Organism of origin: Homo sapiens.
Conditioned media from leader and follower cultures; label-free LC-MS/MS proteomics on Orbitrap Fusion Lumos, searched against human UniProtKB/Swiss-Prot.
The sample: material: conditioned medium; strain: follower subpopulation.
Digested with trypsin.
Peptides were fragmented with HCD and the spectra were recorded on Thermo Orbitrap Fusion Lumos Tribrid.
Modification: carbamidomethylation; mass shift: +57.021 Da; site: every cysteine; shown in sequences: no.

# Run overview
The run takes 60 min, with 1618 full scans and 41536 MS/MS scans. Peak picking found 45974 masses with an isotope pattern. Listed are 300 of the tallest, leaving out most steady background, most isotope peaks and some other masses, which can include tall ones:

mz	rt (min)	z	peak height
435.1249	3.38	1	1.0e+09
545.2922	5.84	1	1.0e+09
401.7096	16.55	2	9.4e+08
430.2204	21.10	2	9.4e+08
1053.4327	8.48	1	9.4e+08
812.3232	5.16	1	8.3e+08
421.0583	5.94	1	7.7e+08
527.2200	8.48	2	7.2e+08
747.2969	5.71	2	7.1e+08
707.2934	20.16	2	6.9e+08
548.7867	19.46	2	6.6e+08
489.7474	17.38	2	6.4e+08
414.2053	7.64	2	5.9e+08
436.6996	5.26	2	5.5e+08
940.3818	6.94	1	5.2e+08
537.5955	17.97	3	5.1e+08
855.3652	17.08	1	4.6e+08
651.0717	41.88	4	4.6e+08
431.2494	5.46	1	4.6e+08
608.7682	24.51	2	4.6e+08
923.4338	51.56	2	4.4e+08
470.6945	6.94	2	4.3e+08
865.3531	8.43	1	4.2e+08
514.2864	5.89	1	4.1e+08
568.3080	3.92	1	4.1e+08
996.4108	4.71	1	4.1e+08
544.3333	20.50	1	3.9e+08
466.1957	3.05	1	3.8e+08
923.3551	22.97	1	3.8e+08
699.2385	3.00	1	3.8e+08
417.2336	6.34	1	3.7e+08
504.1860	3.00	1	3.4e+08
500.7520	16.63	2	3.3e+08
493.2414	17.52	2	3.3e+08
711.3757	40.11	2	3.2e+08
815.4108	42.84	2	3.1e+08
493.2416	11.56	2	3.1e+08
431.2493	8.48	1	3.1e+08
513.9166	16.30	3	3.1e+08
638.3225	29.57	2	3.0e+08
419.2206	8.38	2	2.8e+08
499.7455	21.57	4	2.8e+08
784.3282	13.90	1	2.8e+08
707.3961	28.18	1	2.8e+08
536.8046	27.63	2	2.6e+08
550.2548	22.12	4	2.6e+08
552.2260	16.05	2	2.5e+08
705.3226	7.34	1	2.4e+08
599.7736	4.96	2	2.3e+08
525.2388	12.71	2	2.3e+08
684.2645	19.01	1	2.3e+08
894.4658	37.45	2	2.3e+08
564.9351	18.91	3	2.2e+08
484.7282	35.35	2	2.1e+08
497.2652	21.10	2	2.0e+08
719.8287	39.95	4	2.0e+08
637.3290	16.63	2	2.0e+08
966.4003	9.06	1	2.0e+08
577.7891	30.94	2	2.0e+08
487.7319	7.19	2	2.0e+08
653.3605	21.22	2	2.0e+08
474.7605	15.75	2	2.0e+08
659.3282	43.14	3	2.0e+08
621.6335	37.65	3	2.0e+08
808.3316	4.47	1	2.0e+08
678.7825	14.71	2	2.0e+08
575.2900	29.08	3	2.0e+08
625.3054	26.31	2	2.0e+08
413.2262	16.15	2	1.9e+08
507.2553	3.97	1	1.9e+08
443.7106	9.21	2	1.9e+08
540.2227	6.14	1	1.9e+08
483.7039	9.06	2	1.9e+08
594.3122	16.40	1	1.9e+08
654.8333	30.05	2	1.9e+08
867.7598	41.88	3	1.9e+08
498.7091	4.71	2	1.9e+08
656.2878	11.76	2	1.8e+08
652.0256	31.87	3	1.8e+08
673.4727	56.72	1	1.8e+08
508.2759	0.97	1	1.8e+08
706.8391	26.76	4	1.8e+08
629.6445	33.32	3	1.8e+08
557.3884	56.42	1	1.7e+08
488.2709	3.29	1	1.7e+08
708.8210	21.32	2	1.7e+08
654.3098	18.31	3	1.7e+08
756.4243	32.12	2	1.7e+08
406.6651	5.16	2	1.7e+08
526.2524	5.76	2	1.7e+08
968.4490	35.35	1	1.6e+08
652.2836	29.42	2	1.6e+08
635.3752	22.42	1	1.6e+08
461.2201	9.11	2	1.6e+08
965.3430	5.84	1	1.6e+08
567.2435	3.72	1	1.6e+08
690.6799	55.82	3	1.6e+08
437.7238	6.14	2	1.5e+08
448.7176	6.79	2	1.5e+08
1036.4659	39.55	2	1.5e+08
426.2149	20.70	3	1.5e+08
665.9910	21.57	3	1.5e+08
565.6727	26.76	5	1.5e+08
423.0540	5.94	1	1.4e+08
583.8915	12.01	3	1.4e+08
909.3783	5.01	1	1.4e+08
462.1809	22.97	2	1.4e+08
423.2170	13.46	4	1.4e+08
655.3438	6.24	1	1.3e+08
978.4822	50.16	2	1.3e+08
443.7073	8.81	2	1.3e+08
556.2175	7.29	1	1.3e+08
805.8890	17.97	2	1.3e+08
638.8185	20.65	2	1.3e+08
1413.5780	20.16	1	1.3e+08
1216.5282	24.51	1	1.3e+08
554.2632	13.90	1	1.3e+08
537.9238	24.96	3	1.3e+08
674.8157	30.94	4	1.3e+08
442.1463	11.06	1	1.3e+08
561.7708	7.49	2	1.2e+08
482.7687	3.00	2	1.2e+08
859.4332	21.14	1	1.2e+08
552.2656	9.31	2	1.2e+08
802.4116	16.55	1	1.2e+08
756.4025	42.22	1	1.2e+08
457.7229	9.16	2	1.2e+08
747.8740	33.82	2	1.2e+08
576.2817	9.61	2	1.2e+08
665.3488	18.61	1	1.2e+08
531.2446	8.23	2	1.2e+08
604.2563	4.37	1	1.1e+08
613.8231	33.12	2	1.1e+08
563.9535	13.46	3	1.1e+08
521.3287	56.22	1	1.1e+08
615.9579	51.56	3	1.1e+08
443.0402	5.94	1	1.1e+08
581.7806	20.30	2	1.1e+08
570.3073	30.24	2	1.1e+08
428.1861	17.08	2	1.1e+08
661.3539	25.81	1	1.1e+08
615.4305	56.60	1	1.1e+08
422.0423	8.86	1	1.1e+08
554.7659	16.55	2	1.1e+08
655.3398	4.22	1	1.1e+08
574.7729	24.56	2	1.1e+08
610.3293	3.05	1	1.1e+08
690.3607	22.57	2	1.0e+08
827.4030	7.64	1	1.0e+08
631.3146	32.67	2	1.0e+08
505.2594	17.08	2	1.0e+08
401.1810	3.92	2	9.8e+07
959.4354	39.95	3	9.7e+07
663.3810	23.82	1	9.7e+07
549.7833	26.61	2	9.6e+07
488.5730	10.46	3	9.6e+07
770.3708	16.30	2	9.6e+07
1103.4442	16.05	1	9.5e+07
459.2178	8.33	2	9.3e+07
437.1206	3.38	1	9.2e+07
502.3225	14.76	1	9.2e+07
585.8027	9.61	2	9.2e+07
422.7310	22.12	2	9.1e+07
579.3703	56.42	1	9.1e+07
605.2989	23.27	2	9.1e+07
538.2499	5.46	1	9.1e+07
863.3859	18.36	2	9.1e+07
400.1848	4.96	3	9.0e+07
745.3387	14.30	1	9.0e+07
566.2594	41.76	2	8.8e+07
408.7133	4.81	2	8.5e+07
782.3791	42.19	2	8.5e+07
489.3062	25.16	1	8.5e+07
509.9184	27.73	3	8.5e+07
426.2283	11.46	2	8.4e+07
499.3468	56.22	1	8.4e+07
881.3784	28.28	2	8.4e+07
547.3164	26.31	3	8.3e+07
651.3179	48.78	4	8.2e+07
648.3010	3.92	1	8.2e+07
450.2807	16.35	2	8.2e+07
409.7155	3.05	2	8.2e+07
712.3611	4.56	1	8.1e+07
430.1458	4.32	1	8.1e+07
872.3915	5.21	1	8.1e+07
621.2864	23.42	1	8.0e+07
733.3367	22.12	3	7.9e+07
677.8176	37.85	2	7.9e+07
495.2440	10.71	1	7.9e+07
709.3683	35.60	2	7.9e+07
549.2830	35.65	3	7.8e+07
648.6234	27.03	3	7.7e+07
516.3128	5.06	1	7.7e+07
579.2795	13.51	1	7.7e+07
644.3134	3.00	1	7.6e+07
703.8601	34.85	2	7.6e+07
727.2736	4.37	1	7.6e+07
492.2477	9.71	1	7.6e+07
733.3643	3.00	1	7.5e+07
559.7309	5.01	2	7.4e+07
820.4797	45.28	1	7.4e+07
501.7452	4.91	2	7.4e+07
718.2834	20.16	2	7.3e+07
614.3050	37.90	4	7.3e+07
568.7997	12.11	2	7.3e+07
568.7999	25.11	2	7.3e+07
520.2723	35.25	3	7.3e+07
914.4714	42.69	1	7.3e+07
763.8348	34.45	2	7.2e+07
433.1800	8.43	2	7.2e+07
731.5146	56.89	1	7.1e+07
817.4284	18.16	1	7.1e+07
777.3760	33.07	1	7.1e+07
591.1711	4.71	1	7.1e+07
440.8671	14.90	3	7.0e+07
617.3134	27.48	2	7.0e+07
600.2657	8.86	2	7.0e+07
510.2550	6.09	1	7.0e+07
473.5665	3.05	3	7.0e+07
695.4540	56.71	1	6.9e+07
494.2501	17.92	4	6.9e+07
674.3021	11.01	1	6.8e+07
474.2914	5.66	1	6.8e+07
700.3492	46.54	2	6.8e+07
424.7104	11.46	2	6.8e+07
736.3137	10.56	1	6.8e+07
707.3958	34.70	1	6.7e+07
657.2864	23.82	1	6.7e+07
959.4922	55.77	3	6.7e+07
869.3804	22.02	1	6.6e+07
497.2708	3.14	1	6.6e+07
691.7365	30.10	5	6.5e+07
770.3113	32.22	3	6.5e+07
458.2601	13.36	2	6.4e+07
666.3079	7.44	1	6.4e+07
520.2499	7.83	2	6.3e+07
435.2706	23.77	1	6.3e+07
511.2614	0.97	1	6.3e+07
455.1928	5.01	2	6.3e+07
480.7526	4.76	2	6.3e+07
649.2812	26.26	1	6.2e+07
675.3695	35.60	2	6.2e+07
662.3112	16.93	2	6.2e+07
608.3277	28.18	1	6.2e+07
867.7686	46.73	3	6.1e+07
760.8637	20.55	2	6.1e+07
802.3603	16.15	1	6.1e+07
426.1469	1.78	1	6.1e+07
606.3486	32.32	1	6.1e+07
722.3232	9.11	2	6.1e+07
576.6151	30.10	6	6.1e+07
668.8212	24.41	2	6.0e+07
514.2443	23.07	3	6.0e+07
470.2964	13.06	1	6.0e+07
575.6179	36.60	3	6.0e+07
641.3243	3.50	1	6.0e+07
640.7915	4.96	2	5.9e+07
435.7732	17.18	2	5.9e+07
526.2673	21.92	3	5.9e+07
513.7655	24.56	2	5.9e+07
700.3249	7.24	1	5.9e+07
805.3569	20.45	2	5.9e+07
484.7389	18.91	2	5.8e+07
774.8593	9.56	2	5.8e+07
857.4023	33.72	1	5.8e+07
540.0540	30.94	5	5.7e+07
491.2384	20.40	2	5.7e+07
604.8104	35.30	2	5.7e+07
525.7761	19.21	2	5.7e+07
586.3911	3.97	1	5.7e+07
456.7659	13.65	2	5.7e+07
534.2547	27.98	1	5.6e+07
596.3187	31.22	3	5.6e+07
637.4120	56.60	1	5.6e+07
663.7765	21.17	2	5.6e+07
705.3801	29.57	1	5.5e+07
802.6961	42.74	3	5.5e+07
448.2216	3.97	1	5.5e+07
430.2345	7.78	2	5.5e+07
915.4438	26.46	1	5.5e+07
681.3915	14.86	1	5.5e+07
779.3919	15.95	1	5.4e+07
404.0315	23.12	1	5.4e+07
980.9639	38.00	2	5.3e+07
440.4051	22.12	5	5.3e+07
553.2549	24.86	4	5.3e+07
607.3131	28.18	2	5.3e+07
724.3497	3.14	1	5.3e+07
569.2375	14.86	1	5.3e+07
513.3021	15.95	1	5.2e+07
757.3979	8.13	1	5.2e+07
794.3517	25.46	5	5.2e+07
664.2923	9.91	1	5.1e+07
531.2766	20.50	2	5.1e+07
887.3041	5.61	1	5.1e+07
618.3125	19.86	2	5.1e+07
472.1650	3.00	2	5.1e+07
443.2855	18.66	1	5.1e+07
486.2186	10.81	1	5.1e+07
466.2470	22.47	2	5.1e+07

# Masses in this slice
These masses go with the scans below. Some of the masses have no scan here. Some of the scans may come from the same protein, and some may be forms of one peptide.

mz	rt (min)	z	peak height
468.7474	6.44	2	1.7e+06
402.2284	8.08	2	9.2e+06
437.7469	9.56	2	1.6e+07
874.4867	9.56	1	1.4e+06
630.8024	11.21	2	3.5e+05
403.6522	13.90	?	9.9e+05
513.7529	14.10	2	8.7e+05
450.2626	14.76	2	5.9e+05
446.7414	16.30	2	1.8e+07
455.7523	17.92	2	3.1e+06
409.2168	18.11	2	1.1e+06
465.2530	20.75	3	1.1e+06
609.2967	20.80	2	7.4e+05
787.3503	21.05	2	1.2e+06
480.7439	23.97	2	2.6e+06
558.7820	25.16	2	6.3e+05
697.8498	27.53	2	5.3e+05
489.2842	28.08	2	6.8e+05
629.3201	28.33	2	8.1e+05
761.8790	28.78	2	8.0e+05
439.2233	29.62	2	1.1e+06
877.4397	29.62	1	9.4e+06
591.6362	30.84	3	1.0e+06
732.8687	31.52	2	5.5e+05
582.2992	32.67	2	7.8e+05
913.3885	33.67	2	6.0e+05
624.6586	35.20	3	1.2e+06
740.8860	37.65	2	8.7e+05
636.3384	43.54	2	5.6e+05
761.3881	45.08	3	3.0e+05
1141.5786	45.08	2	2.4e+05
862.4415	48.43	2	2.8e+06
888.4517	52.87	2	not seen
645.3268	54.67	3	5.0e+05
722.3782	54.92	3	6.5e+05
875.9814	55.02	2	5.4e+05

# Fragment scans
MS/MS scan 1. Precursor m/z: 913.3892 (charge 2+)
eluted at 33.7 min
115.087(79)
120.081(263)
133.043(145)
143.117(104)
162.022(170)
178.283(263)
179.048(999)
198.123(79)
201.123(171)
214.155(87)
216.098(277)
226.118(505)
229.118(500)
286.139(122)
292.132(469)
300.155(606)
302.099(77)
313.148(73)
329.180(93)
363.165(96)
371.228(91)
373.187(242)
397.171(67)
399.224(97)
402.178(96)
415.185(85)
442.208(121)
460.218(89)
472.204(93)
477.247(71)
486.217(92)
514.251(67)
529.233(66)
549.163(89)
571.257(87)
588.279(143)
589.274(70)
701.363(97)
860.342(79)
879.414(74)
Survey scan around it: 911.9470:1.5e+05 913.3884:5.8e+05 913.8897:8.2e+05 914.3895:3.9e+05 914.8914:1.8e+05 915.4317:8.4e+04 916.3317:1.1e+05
Peak assignments: 179.048 y1; 292.132 y2; 229.118 b2; 300.155 b3; 399.224 b4; 514.251 b5; 860.342 b8; 402.178 y3-H2O; 201.123 a2; 371.228 a4; 198.123 internal PQ-CO; 216.098 internal SQ; 226.118 internal PQ; 286.139 internal AVD; 302.099 internal DAD; 313.148 internal SPQ; 329.180 internal SQI; 363.165 internal QFS; 373.187 internal PQF; 415.185 internal EAVD; 460.218 internal SPQF; 588.279 internal PQFSQ; 701.363 internal PQFSQI; 120.081 Imm-F; 133.043 Imm-C(cam)
Suggested sequence: VEAVDADCSPQFSQIC
Chance of being right: 0.99

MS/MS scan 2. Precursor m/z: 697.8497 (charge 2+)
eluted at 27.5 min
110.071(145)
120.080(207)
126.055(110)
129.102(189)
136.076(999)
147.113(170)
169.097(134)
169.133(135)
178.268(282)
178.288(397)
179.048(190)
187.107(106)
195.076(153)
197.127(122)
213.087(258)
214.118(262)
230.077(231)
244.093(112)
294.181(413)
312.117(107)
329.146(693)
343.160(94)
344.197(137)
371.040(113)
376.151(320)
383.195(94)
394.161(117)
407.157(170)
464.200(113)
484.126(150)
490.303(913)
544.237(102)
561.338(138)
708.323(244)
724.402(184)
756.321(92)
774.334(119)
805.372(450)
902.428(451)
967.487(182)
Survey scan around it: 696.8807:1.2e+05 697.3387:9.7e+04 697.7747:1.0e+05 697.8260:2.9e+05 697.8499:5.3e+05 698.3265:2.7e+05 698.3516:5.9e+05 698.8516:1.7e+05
Peak assignments: 147.113 y1; 294.181 y2; 490.303 y4; 561.338 y5; 724.402 y6; 967.487 y8; 214.118 b2; 329.146 b3; 129.102 y1-H2O; 312.117 b3-NH3; 169.097 internal AP; 169.133 internal PV-CO; 197.127 internal PV; 230.077 internal ND; 244.093 internal NE; 343.160 internal VNE; 344.197 internal PVF; 407.157 internal NEY; 120.080 Imm-F; 136.076 Imm-Y
Suggested sequence: VNDVNEYAPVFK
Chance of being right: 0.99

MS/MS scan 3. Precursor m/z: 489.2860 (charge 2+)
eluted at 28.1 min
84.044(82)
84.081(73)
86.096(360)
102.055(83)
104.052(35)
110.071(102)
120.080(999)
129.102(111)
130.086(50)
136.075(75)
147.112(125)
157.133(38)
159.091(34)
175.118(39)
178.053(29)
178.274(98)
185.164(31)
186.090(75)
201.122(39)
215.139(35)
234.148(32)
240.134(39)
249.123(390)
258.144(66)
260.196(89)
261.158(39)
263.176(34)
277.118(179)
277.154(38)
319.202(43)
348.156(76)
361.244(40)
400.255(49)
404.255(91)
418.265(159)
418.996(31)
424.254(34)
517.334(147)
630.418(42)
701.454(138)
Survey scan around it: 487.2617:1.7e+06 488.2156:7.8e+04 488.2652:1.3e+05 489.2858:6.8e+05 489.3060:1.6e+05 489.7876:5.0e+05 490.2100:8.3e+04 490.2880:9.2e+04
Peak assignments: 147.112 y1; 260.196 y2; 361.244 y3; 418.265 y4; 517.334 y5; 630.418 y6; 701.454 y7; 277.118 b2; 348.156 b3; 129.102 y1-H2O; 130.086 y1-NH3; 400.255 y4-H2O; 201.122 y4-NH3^2+; 249.123 a2; 215.139 internal TL; 240.134 internal VGT-H2O; 258.144 internal VGT; 84.044 Imm-E-H2O; 84.081 Imm-K-NH3; 86.096 Imm-L/I; 102.055 Imm-E; 120.080 Imm-F
Suggested sequence: FEALVGTLK
Chance of being right: 0.99

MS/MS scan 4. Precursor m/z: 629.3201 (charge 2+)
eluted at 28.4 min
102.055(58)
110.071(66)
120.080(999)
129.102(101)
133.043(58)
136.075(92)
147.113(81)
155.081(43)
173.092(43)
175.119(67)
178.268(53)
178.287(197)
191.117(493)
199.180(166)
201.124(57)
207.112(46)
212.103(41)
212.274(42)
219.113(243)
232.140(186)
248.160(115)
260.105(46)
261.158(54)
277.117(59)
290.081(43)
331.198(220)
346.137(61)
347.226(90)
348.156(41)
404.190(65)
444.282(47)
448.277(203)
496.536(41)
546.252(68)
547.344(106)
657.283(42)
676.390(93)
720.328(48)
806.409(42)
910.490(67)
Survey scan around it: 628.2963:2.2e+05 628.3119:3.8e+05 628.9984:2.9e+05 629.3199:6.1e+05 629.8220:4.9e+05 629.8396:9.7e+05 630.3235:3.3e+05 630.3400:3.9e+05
Peak assignments: 147.113 y1; 248.160 y2; 347.226 y3; 448.277 y4; 547.344 y5; 676.390 y6; 910.490 y8; 219.113 b2; 348.156 b3; 129.102 y1-H2O; 191.117 a2; 201.124 internal VT; 277.117 internal FE; 102.055 Imm-E; 120.080 Imm-F
Suggested sequence: FAESFEVTVTK
Chance of being right: 0.99

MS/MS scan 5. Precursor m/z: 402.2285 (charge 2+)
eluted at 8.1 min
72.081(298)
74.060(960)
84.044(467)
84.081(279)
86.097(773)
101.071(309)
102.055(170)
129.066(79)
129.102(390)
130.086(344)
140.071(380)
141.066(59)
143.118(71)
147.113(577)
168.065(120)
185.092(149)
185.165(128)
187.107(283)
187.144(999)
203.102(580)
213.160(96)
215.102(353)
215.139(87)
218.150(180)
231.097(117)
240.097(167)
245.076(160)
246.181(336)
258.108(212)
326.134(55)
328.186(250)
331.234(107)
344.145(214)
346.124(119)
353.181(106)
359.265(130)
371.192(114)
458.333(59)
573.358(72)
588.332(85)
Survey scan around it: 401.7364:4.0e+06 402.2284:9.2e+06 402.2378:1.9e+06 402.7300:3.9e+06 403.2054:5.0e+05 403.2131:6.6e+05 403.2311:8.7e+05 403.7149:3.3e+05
Peak assignments: 147.113 y1; 246.181 y2; 359.265 y3; 458.333 y4; 573.358 y5; 231.097 b2; 346.124 b3; 129.102 y1-H2O; 130.086 y1-NH3; 74.060 a1; 203.102 a2; 185.165 internal VL-CO; 187.107 internal DV-CO; 213.160 internal VL; 215.102 internal DV; 245.076 internal ED; 326.134 internal EDV-H2O; 328.186 internal DVL; 344.145 internal EDV; 72.081 Imm-V; 84.044 Imm-E-H2O; 84.081 Imm-K-NH3; 86.097 Imm-L/I; 102.055 Imm-E
Suggested sequence: TEDVLVK
Chance of being right: 0.80
Also possible: something else, probability 0.20

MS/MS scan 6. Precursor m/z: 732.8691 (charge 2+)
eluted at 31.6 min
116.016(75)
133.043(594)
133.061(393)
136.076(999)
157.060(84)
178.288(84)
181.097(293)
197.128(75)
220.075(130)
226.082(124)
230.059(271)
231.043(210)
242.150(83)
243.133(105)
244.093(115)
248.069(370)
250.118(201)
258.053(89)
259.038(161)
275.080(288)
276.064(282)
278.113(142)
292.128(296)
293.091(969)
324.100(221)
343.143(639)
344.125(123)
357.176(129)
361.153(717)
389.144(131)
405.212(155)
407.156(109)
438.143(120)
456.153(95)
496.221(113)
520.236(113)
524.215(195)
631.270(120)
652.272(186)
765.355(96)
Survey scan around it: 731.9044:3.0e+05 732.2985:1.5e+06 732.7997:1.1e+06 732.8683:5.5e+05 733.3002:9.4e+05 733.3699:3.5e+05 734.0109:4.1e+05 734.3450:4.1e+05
Peak assignments: 524.215 y4; 652.272 y5; 765.355 y6
Suggested sequence: LSKEELIQSM(+15.99)DR
Chance of being right: 0.25
Also possible: something else, probability 0.75

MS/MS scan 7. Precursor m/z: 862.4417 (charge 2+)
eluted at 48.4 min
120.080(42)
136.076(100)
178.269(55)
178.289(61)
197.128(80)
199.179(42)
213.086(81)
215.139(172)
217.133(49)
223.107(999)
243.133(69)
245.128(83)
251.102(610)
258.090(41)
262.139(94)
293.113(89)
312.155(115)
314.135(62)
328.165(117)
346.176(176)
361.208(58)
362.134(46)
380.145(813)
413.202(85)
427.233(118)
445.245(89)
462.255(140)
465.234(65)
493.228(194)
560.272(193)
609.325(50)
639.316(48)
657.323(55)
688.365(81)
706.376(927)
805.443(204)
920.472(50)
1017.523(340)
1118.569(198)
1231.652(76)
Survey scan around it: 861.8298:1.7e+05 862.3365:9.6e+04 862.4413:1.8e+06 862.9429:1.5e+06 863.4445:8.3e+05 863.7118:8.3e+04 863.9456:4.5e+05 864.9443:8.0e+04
Peak assignments: 262.139 y2; 361.208 y3; 462.255 y4; 609.325 y5; 706.376 y6; 805.443 y7; 920.472 y8; 1017.523 y9; 1118.569 y10; 1231.652 y11; 251.102 b2; 380.145 b3; 493.228 b4; 688.365 y6-H2O; 362.134 b3-H2O; 223.107 a2; 465.234 a4; 197.128 internal VP; 213.086 internal PD; 215.139 internal IT; 217.133 internal PF-CO; 243.133 internal EI; 245.128 internal PF; 293.113 internal YE; 312.155 internal PDV; 314.135 internal TPD; 328.165 internal PFT-H2O; 346.176 internal PFT; 413.202 internal TPDV; 445.245 internal VPFT; 560.272 internal PFTVD; 657.323 internal PDVPFT; 120.080 Imm-F; 136.076 Imm-Y
Suggested sequence: SYEIITPDVPFTVDK
Chance of being right: 0.99

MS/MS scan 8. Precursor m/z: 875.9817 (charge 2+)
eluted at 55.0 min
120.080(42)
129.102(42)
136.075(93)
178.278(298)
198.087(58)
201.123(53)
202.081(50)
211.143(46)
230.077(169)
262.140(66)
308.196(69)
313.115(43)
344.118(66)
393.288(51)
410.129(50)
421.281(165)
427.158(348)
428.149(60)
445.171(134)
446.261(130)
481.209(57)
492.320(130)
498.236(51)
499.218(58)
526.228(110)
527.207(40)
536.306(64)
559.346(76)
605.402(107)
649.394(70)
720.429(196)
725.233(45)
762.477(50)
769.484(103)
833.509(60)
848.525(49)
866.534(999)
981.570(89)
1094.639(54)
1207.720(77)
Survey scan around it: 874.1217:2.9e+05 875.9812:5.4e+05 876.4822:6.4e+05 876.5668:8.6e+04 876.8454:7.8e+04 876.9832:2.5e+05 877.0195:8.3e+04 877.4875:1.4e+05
Peak assignments: 262.140 y2; 446.261 y4; 559.346 y5; 769.484 y7; 866.534 y8; 981.570 y9; 1094.639 y10; 1207.720 y11; 230.077 b2; 344.118 b3; 445.171 b4; 129.102 y1-H2O; 848.525 y8-H2O; 427.158 b4-H2O; 428.149 b4-NH3; 526.228 b5-H2O; 527.207 b5-NH3; 202.081 a2; 201.123 internal TV; 211.143 internal PL; 308.196 internal PPL; 421.281 internal PPLI; 492.320 internal PPLIA; 605.402 internal PPLIAL
Suggested sequence: NDNTVLLDPPLIALDK
Chance of being right: 0.99

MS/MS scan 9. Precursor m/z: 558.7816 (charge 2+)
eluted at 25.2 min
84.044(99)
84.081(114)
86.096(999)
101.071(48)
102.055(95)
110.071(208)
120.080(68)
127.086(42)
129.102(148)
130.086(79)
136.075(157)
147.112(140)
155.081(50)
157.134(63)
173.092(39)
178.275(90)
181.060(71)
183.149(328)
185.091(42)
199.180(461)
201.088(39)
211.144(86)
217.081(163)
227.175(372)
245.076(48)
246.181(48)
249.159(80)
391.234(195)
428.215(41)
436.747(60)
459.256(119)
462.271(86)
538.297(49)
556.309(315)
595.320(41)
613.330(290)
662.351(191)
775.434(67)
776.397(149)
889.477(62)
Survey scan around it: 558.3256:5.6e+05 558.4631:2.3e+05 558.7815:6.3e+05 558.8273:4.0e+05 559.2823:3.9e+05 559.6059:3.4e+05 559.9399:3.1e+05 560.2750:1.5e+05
Peak assignments: 147.112 y1; 391.234 y3; 462.271 y4; 662.351 y6; 775.434 y7; 436.747 y8^2+; 245.076 b2; 129.102 y1-H2O; 130.086 y1-NH3; 217.081 a2; 84.044 Imm-E-H2O; 84.081 Imm-K-NH3; 86.096 Imm-L/I; 102.055 Imm-E; 120.080 Imm-F
Suggested sequence: DEPIAEAPFK
Chance of being right: 0.99

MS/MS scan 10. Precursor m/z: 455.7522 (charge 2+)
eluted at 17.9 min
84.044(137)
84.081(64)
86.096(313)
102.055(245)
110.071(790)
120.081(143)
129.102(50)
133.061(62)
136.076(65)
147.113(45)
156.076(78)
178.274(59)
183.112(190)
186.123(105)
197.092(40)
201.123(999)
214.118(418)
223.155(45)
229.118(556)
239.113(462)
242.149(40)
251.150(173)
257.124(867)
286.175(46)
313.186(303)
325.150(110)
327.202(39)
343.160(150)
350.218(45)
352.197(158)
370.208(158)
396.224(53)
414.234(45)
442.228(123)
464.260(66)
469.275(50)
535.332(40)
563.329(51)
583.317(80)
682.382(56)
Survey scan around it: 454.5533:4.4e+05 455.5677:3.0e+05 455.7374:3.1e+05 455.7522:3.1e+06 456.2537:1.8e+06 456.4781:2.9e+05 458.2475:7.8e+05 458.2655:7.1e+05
Peak assignments: 257.124 y2; 370.208 y3; 469.275 y4; 583.317 y5; 682.382 y6; 229.118 b2; 442.228 b4; 396.224 b7^2+; 102.055 y1-H2O; 239.113 y2-H2O; 352.197 y3-H2O; 201.123 a2; 414.234 a4; 186.123 internal VN-CO; 214.118 internal VN; 223.155 internal IH-CO; 251.150 internal IH; 313.186 internal VNV; 325.150 internal EVN-H2O; 327.202 internal NVI; 343.160 internal EVN; 350.218 internal VIH; 464.260 internal NVIH; 84.044 Imm-E-H2O; 86.096 Imm-L/I; 110.071 Imm-H
Suggested sequence: VEVNVIHT
Chance of being right: 0.99

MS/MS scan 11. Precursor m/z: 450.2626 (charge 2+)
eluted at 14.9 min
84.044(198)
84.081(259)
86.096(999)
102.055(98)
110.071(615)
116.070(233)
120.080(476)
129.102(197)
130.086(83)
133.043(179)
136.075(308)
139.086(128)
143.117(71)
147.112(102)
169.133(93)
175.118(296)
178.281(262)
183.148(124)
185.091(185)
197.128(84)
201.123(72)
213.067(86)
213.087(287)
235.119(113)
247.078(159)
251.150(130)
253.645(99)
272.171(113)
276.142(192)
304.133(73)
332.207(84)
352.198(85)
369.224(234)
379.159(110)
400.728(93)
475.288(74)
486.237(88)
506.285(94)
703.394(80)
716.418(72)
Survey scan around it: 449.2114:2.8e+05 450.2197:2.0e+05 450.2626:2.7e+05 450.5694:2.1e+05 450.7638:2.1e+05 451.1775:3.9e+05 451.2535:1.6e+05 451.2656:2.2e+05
Peak assignments: 147.112 y1; 475.288 y5; 703.394 y7; 352.198 y7^2+; 400.728 y8^2+; 197.128 b2; 129.102 y1-H2O; 130.086 y1-NH3; 169.133 a2; 84.081 Imm-K-NH3; 86.096 Imm-L/I
Suggested sequence: VPDIAVGTK
Chance of being right: 0.65
Also possible: something else, probability 0.35

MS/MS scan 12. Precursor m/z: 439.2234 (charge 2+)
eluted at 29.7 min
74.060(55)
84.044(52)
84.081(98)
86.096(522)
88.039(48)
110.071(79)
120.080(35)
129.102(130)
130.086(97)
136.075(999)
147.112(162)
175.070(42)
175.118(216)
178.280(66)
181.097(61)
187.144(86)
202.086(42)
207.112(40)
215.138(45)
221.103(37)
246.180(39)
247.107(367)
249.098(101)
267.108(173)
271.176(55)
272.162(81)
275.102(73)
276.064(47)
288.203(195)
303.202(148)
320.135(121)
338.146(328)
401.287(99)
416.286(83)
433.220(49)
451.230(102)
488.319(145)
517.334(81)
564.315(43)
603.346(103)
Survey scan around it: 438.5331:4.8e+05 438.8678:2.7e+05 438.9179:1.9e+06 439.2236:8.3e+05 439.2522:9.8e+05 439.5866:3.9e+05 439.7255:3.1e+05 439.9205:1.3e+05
Peak assignments: 175.118 y1; 288.203 y2; 401.287 y3; 488.319 y4; 603.346 y5; 275.102 b2; 271.176 y2-NH3; 84.044 a1; 247.107 a2; 86.096 Imm-L/I; 88.039 Imm-D; 136.075 Imm-Y
Suggested sequence: (-17.03)-QYDSILR
Chance of being right: 0.99
Looks chimeric with: EHALLAYTLGVK, 3+, precursor 438.92. Ions: 147.112 y1; 246.180 y2; 267.108 b2; 303.202 y3; 338.146 b3; 416.286 y4; 451.230 b4; 517.334 y5; 564.315 b5

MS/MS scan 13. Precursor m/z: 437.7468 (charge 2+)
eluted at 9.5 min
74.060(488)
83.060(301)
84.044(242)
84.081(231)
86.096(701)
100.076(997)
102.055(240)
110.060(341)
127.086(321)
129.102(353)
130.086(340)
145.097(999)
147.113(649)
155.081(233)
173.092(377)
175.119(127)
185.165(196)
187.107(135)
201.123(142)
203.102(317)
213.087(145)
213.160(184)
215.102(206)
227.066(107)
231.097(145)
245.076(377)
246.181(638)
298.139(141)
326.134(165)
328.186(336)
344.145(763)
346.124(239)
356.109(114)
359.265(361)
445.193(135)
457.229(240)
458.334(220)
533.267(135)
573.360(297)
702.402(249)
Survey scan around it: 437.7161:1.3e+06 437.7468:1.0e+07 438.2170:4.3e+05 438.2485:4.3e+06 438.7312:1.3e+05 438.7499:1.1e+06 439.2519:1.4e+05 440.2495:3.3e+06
Peak assignments: 147.113 y1; 246.181 y2; 359.265 y3; 458.334 y4; 573.360 y5; 702.402 y6; 173.092 b2; 129.102 y1-H2O; 130.086 y1-NH3; 155.081 b2-H2O; 145.097 a2; 326.134 internal EDV-H2O; 328.186 internal DVL; 344.145 internal EDV; 346.124 internal TED; 445.193 internal TEDV; 457.229 internal EDVL; 74.060 Imm-T; 84.044 Imm-E-H2O; 84.081 Imm-K-NH3; 86.096 Imm-L/I; 102.055 Imm-E
Suggested sequence: ATEDVLVK
Chance of being right: 0.99

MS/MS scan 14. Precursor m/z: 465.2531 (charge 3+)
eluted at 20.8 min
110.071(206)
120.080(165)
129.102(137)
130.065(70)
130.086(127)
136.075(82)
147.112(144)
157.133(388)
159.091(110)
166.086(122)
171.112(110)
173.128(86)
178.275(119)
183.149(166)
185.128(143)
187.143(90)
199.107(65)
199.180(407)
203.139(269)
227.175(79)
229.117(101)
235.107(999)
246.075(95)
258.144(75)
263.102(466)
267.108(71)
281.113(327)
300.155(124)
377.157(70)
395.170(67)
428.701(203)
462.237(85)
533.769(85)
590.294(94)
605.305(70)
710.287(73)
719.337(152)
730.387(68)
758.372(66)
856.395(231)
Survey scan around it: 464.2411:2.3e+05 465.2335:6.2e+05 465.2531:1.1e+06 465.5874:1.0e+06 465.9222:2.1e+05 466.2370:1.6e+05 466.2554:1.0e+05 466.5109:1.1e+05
Peak assignments: 147.112 y1; 462.237 y3; 590.294 y4; 719.337 y5; 856.395 y6; 428.701 y6^2+; 533.769 y8^2+; 227.175 b2; 129.102 y1-H2O; 130.086 y1-NH3; 258.144 y2-H2O; 199.180 a2; 377.157 internal HEQ-H2O; 395.170 internal HEQ; 605.305 internal PIHEQ; 110.071 Imm-H; 159.091 Imm-W
Suggested sequence: IITPIHEQWEK
Chance of being right: 0.99

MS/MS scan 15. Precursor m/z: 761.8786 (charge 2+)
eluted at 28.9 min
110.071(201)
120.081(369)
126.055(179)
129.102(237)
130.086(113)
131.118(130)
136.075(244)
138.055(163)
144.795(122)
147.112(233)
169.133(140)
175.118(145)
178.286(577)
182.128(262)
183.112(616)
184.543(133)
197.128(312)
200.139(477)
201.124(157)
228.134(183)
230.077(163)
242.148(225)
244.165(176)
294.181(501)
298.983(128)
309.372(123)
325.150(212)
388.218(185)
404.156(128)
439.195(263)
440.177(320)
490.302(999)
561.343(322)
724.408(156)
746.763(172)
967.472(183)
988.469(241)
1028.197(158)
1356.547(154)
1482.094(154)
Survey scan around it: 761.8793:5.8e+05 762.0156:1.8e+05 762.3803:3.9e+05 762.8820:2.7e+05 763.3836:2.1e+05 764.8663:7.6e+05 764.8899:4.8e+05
Compared with scan 2, this peptide measures about 128.06 Da heavier. The peaks in common include that scan's y1, y2, y4, y5 and y6.
Peak assignments: 147.112 y1; 294.181 y2; 490.302 y4; 561.343 y5; 724.408 y6; 228.134 b2; 129.102 y1-H2O; 130.086 y1-NH3; 325.150 b3-NH3; 439.195 b4-H2O; 440.177 b4-NH3; 200.139 a2; 169.133 internal PV-CO; 197.128 internal PV; 230.077 internal ND; 120.081 Imm-F; 136.075 Imm-Y
Suggested sequence: QVNDVNEYAPVFK
Chance of being right: 0.99

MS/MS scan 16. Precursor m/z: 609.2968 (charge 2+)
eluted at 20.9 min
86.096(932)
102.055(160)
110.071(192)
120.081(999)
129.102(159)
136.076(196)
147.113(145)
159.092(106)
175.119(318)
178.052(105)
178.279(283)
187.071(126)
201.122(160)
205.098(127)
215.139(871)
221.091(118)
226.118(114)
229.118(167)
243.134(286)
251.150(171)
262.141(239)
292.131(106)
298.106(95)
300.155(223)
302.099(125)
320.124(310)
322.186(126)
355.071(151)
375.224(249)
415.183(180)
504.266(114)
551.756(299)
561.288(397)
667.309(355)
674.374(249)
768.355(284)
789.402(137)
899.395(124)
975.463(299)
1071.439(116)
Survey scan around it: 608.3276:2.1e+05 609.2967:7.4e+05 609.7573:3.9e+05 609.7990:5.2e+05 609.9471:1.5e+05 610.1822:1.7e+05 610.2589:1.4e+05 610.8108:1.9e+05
Peak assignments: 147.113 y1; 262.141 y2; 375.224 y3; 504.266 y4; 561.288 y5; 674.374 y6; 789.402 y7; 975.463 y9; 243.134 b2; 300.155 b3; 129.102 y1-H2O; 215.139 a2; 187.071 internal EG; 201.122 internal DL-CO; 229.118 internal DL; 302.099 internal GED; 415.183 internal GEDL; 86.096 Imm-L/I; 102.055 Imm-E
Suggested sequence: LEGEDLGELDK
Chance of being right: 0.99

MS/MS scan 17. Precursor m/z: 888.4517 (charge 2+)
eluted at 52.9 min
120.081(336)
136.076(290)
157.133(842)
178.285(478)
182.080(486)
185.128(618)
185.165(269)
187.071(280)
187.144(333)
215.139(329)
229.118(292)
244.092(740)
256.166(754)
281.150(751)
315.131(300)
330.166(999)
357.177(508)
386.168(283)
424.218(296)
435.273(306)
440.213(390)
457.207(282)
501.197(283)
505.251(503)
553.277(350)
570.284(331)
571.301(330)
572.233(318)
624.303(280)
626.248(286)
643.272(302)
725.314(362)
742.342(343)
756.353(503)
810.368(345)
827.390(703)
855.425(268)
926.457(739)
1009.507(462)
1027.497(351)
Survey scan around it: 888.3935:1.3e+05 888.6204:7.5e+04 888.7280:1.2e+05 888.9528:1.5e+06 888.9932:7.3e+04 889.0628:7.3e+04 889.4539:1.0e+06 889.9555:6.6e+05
Peak assignments: 136.076 Imm-Y
Suggested sequence: VDTMASYEEVLHLLR
Chance of being right: 0.40
Also possible: something else, probability 0.60

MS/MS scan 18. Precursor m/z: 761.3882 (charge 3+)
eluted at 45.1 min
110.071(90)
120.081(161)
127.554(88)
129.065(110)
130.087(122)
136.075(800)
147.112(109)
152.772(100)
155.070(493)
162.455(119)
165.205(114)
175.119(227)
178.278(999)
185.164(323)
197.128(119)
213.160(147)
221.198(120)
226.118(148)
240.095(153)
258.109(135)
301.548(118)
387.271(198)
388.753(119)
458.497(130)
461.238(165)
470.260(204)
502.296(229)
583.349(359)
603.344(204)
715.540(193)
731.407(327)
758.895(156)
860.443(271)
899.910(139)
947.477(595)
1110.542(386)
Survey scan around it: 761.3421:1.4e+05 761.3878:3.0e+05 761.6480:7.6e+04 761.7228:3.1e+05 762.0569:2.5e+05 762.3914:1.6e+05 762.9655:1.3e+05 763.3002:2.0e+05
Peak assignments: 175.119 y1; 387.271 y3; 502.296 y4; 603.344 y5; 731.407 y6; 860.443 y7; 947.477 y8; 1110.542 y9; 213.160 b2; 470.260 b4; 583.349 b5; 185.164 a2; 258.109 internal EQ; 461.238 internal PTYV; 136.075 Imm-Y
Suggested sequence: IVEQIPTYVEYSEQTDVLR
Chance of being right: 0.99

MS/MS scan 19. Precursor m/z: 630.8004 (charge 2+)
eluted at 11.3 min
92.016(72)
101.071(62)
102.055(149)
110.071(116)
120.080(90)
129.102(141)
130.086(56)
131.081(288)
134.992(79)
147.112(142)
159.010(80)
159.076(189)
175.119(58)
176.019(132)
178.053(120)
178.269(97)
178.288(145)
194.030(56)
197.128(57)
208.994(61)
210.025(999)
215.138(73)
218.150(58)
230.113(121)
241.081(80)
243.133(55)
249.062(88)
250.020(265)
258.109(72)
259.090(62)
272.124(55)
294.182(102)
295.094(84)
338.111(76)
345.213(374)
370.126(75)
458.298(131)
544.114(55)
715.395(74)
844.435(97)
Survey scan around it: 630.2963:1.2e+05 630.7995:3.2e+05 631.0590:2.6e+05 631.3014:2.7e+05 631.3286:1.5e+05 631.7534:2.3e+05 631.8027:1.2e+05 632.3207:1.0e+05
Peak assignments: 147.112 y1; 345.213 y3; 458.298 y4; 715.395 y7; 844.435 y8; 159.076 b2; 129.102 y1-H2O; 130.086 y1-NH3; 131.081 a2; 258.109 internal AAD; 272.124 internal EAA; 102.055 Imm-E
Suggested sequence: SAEEEAADLPTK
Chance of being right: 0.99

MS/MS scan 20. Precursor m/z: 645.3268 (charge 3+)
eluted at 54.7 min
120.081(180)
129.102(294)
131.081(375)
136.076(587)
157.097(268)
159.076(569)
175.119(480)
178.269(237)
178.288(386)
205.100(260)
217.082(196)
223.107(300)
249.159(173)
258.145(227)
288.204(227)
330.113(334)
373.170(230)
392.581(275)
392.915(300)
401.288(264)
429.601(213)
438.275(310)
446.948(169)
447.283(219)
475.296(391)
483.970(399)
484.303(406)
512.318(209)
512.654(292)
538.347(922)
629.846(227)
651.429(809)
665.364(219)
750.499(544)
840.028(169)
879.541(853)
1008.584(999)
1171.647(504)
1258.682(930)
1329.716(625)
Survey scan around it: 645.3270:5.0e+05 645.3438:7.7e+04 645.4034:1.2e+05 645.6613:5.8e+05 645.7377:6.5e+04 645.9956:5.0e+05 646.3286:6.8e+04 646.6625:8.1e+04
Peak assignments: 175.119 y1; 288.204 y2; 401.288 y3; 538.347 y4; 651.429 y5; 750.499 y6; 879.541 y7; 1008.584 y8; 1171.647 y9; 1258.682 y10; 629.846 y10^2+; 1329.716 y11; 665.364 y11^2+; 159.076 b2; 258.145 b3; 373.170 b4; 131.081 a2; 129.102 internal GV-CO; 157.097 internal GV; 217.082 internal DT; 136.076 Imm-Y
Suggested sequence: TGVDTMASYEEVLHLLR
Chance of being right: 0.99

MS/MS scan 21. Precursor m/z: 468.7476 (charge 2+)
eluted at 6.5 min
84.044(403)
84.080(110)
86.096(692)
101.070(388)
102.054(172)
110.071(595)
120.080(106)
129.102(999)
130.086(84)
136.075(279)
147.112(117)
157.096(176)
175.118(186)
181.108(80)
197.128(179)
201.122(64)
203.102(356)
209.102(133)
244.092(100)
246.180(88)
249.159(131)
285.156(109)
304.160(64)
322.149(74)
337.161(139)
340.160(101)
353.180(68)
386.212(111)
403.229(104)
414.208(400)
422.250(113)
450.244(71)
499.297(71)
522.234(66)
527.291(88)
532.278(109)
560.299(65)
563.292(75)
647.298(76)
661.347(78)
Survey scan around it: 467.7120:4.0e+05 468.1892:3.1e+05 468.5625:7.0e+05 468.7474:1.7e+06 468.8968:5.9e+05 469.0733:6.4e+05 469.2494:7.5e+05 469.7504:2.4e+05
Peak assignments: none made
Suggested sequence: no confident match

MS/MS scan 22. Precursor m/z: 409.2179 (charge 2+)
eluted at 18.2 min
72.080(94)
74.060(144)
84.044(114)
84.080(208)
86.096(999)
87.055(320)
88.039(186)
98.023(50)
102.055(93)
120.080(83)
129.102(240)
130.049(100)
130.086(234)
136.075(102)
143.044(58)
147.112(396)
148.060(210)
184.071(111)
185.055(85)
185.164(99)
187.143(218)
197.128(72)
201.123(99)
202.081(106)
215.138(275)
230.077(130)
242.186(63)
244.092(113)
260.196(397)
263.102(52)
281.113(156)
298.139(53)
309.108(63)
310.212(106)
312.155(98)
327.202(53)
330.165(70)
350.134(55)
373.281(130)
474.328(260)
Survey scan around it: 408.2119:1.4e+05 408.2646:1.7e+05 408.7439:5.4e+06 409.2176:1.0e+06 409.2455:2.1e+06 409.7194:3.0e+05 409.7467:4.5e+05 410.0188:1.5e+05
Peak assignments: none made
Suggested sequence: unknown

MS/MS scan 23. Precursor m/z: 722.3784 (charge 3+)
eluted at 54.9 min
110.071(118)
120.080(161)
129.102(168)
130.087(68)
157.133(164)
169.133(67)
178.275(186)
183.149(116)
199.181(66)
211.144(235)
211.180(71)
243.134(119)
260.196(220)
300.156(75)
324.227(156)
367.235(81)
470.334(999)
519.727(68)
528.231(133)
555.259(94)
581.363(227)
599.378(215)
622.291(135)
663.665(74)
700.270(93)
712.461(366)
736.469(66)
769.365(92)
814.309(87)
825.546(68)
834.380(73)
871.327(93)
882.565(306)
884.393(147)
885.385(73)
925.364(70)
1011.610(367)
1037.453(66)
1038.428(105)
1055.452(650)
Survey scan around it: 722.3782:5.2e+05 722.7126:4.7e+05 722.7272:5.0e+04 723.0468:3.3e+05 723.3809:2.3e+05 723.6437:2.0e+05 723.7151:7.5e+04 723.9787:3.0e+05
Peak assignments: 260.196 y2; 470.334 y4; 599.378 y5; 712.461 y6; 825.546 y7; 882.565 y8; 1011.610 y9; 622.291 b6; 769.365 b7; 884.393 b8; 1055.452 b10; 528.231 b10^2+; 129.102 y1-H2O; 130.087 y1-NH3; 581.363 y5-H2O; 1037.453 b10-H2O; 1038.428 b10-NH3; 157.133 a2; 183.149 internal PL-CO; 211.144 internal PL; 243.134 internal IE; 300.156 internal EGL; 324.227 internal PLL; 110.071 Imm-H; 120.080 Imm-F
Suggested sequence: ALGNHEFDNGVEGLIEPLLK
Chance of being right: 0.99

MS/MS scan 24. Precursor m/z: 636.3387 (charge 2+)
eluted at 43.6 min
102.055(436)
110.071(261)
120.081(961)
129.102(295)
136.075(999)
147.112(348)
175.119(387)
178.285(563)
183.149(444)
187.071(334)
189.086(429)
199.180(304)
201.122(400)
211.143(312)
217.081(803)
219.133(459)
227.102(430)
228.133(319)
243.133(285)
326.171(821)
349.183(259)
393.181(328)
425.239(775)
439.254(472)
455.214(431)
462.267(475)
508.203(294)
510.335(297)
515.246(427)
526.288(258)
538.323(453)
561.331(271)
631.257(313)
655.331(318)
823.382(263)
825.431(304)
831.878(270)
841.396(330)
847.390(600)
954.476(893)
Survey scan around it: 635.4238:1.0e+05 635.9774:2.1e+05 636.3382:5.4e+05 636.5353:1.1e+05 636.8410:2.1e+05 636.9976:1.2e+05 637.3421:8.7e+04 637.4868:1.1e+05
Peak assignments: 219.133 y2; 211.143 b2; 439.254 b4; 538.323 b5; 825.431 b8; 954.476 b9; 201.122 y2-H2O; 183.149 a2; 326.171 internal PID; 425.239 internal PIDV; 526.288 internal PIDVT; 655.331 internal PIDVTE; 102.055 Imm-E
Suggested sequence: LPIDVTEGEVIS
Chance of being right: 0.99

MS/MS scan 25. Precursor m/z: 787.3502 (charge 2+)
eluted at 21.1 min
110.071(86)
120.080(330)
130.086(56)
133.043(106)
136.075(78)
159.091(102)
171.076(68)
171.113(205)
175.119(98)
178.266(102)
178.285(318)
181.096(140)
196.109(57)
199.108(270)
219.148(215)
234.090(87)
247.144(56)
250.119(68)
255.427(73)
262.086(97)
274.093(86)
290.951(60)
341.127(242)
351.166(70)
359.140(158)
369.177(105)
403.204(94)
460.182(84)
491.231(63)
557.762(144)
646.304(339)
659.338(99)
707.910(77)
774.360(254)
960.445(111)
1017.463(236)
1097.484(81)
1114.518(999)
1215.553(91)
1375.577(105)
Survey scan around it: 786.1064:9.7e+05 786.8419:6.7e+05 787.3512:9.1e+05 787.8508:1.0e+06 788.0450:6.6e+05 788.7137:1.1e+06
Peak assignments: 175.119 y1; 403.204 y3; 646.304 y5; 774.360 y6; 960.445 y7; 1017.463 y8; 1114.518 y9; 557.762 y9^2+; 1215.553 y10; 1375.577 y11; 199.108 b2; 359.140 b3; 460.182 b4; 1097.484 y9-NH3; 181.096 b2-H2O; 341.127 b3-H2O; 171.113 a2; 234.090 internal TC-CO; 262.086 internal TC; 133.043 Imm-C(cam); 159.091 Imm-W
Suggested sequence: PTCTPGWQGWNNR
Chance of being right: 0.99

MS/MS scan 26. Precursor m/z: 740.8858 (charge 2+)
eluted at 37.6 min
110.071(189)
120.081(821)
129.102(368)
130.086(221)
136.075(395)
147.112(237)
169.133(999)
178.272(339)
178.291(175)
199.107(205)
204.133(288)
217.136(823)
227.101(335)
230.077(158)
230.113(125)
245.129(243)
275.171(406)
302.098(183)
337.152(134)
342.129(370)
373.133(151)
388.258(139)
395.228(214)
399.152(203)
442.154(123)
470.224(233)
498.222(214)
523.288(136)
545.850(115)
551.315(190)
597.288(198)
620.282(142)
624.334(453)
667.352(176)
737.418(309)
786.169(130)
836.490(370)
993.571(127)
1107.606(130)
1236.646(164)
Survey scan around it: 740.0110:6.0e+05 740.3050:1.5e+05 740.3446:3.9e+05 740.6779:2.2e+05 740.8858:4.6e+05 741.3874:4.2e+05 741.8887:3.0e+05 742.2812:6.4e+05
Peak assignments: 147.112 y1; 395.228 y3; 523.288 y4; 624.334 y5; 737.418 y6; 836.490 y7; 1107.606 y10; 1236.646 y11; 667.352 y12^2+; 245.129 b2; 129.102 y1-H2O; 130.086 y1-NH3; 217.136 a2; 302.098 internal EDG; 342.129 internal PED; 399.152 internal PEDG; 498.222 internal PEDGV; 597.288 internal PEDGVV; 120.081 Imm-F
Suggested sequence: FPEDGVVITQTFK
Chance of being right: 0.99

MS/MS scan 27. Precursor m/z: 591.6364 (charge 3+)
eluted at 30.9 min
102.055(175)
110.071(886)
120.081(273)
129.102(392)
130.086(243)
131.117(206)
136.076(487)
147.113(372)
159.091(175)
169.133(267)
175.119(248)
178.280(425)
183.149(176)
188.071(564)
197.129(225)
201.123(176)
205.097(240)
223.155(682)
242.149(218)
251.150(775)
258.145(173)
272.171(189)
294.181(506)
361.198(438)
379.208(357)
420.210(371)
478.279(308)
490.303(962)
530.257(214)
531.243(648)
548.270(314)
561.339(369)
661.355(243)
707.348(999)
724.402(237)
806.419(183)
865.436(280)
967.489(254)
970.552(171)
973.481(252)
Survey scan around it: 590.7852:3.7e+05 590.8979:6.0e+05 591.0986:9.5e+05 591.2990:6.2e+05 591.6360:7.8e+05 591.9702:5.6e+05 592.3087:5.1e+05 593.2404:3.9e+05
Compared with scan 15, this peptide measures about 250.14 Da heavier. Recurring here: that scan's y1, y2, y4, y5 and y6. Moved by the same mass: scan 15's b2 to 478.279 (b4 here).
Peak assignments: 147.113 y1; 294.181 y2; 197.129 y3^2+; 490.303 y4; 561.339 y5; 724.402 y6; 967.489 y8; 251.150 b2; 379.208 b3; 478.279 b4; 707.348 b6; 806.419 b7; 129.102 y1-H2O; 130.086 y1-NH3; 361.198 b3-H2O; 223.155 a2; 242.149 internal IQ; 102.055 Imm-E; 110.071 Imm-H; 120.081 Imm-F; 136.076 Imm-Y
Suggested sequence: HIQVNDVNEYAPVFK
Chance of being right: 0.99

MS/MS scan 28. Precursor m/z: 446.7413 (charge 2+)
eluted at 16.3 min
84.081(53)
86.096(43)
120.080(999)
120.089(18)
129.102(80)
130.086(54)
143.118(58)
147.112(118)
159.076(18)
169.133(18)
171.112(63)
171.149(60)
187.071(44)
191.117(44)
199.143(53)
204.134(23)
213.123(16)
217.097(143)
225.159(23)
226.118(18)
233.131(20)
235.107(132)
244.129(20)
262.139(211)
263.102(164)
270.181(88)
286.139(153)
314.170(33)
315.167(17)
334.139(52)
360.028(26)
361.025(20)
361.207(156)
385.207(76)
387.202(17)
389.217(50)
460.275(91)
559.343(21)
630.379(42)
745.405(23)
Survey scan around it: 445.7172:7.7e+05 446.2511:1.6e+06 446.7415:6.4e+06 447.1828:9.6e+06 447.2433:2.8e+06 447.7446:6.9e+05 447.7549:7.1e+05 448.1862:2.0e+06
Peak assignments: 147.112 y1; 262.139 y2; 361.207 y3; 460.275 y4; 559.343 y5; 630.379 y6; 745.405 y7; 263.102 b2; 334.139 b3; 129.102 y1-H2O; 130.086 y1-NH3; 244.129 y2-H2O; 235.107 a2; 143.118 internal AV-CO; 159.076 internal DA-CO; 171.112 internal AV; 171.149 internal VV-CO; 187.071 internal DA; 199.143 internal VV; 270.181 internal AVV; 286.139 internal DAV; 314.170 internal VVD; 385.207 internal DAVV; 84.081 Imm-K-NH3; 120.080 Imm-F
Suggested sequence: FDAVVVDK
Chance of being right: 0.99

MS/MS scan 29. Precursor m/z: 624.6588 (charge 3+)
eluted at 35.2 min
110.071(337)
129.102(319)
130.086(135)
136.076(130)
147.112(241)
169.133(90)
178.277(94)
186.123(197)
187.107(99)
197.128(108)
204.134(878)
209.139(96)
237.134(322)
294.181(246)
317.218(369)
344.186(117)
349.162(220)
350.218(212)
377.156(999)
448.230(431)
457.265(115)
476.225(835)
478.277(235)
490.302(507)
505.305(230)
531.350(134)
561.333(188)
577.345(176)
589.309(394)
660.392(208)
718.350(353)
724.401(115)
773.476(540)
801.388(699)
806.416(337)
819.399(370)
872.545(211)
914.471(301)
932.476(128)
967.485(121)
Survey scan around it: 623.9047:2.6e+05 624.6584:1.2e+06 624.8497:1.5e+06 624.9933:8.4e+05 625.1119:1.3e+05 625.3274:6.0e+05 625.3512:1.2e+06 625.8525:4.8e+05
Compared with scan 27, this peptide measures about 99.07 Da heavier. Recurring here: scan 27's y1, y2, y3^2+, y4, y5, y6 and y8. Moved by the same mass: scan 27's b2 to 350.218 (b3 here), b3 to 478.277 (b4 here), b4 to 577.345 (b5 here), b6 to 806.416 (b7 here).
Peak assignments: 147.112 y1; 294.181 y2; 197.128 y3^2+; 490.302 y4; 561.333 y5; 724.401 y6; 967.485 y8; 237.134 b2; 350.218 b3; 478.277 b4; 577.345 b5; 806.416 b7; 129.102 y1-H2O; 130.086 y1-NH3; 209.139 a2; 110.071 Imm-H; 136.076 Imm-Y
Suggested sequence: VHIQVNDVNEYAPVFK
Chance of being right: 0.99

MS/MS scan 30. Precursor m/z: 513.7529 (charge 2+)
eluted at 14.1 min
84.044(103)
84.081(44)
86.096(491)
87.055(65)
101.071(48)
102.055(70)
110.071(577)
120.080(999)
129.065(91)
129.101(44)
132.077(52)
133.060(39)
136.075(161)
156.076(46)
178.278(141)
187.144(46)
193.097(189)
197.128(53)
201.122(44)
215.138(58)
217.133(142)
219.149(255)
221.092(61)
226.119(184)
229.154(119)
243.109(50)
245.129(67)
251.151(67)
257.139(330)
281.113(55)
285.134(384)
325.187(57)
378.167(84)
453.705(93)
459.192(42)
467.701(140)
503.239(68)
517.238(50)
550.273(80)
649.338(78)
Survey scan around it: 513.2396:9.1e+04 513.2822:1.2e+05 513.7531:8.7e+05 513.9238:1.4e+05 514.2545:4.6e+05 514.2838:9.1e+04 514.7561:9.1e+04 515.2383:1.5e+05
Peak assignments: 281.113 y2; 378.167 y3; 251.151 b2; 550.273 b5; 649.338 b6; 197.128 internal VP; 217.133 internal PF-CO; 243.109 internal QN; 245.129 internal PF; 84.044 Imm-Q-NH3; 86.096 Imm-L/I; 87.055 Imm-N; 101.071 Imm-Q; 110.071 Imm-H; 120.080 Imm-F
Suggested sequence: IHGQNVPFD
Chance of being right: 0.40
Also possible: something else, probability 0.60

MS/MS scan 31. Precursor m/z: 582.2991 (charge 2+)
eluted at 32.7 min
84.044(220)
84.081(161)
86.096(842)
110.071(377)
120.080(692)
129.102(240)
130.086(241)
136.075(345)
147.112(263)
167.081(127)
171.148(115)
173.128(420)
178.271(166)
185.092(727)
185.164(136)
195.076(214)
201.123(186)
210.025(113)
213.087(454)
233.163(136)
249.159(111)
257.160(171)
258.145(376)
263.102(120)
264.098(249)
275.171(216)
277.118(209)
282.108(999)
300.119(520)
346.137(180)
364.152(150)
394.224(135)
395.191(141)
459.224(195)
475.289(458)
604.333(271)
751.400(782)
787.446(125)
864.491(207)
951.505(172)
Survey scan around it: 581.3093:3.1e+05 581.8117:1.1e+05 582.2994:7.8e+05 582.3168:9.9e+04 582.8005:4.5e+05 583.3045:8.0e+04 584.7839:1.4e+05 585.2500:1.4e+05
Peak assignments: 147.112 y1; 275.171 y2; 475.289 y4; 604.333 y5; 751.400 y6; 864.491 y7; 951.505 y8; 213.087 b2; 300.119 b3; 129.102 y1-H2O; 130.086 y1-NH3; 257.160 y2-H2O; 258.145 y2-NH3; 195.076 b2-H2O; 282.108 b3-H2O; 395.191 b4-H2O; 185.092 a2; 173.128 internal SI-CO; 201.123 internal SI; 277.118 internal FE; 346.137 internal FES-H2O; 364.152 internal FES; 84.044 Imm-E-H2O; 84.081 Imm-K-NH3; 86.096 Imm-L/I; 120.080 Imm-F
Suggested sequence: DPSIFESLQK
Chance of being right: 0.99

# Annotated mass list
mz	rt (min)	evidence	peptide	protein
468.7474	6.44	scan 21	not assigned	-
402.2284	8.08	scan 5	TEDVLVK (uncertain)	CLSTN1 (or a close relative), if the peptide is right
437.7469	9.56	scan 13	ATEDVLVK	CLSTN1
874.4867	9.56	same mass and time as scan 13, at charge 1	ATEDVLVK	CLSTN1
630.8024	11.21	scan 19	SAEEEAADLPTK	PCNP
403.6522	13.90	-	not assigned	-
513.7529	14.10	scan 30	IHGQNVPFD (only a guess)	CLSTN1, if the peptide is right
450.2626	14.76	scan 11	VPDIAVGTK (uncertain)	PTBP1, if the peptide is right
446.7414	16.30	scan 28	FDAVVVDK	CLSTN1
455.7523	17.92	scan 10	VEVNVIHT	CLSTN1
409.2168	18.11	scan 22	not assigned	-
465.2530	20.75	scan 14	IITPIHEQWEK	PSMF1
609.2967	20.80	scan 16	LEGEDLGELDK	CLSTN1
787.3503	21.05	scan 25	PTCTPGWQGWNNR	CLSTN1
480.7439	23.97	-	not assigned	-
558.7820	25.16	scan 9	DEPIAEAPFK	MAPK1
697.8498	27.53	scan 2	VNDVNEYAPVFK	CLSTN1
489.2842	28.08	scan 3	FEALVGTLK	ABRACL
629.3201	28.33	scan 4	FAESFEVTVTK	CLSTN1
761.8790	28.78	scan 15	QVNDVNEYAPVFK	CLSTN1
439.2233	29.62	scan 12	(-17.03)-QYDSILR	CLSTN1 (or a close relative)
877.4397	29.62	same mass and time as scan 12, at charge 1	(-17.03)-QYDSILR	CLSTN1 (or a close relative)
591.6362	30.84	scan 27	HIQVNDVNEYAPVFK	CLSTN1
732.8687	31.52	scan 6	LSKEELIQSM(+15.99)DR (only a guess)	-
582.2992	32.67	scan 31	DPSIFESLQK	RUVBL1
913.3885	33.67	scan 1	VEAVDADCSPQFSQIC	CLSTN1
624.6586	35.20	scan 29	VHIQVNDVNEYAPVFK	CLSTN1
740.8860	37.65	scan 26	FPEDGVVITQTFK	MBTPS1
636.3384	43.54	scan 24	LPIDVTEGEVIS	PTBP1
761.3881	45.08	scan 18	IVEQIPTYVEYSEQTDVLR	PLBD1
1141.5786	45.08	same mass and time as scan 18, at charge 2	IVEQIPTYVEYSEQTDVLR	PLBD1
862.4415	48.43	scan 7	SYEIITPDVPFTVDK	CLSTN1
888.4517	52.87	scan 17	VDTMASYEEVLHLLR (only a guess)	CLSTN1, if the peptide is right
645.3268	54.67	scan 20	TGVDTMASYEEVLHLLR	CLSTN1
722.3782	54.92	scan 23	ALGNHEFDNGVEGLIEPLLK	NT5E
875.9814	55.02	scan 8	NDNTVLLDPPLIALDK	CLSTN1

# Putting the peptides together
- Scans 1, 2, 4, 7, 8, 10, 12, 13, 15, 16, 20, 25, 27, 28 and 29: 15 peptides of Calsyntenin-1 (CLSTN1, O94985). These scans cover residues 49-64, 70-80, 96-103, 150-165, 178-215, 247-254, 259-271, 590-600, 760-776 and 808-815 of its 981 residues. 1 of the peptides could also come from a close relative. Scans 5, 17 and 30 may belong here too.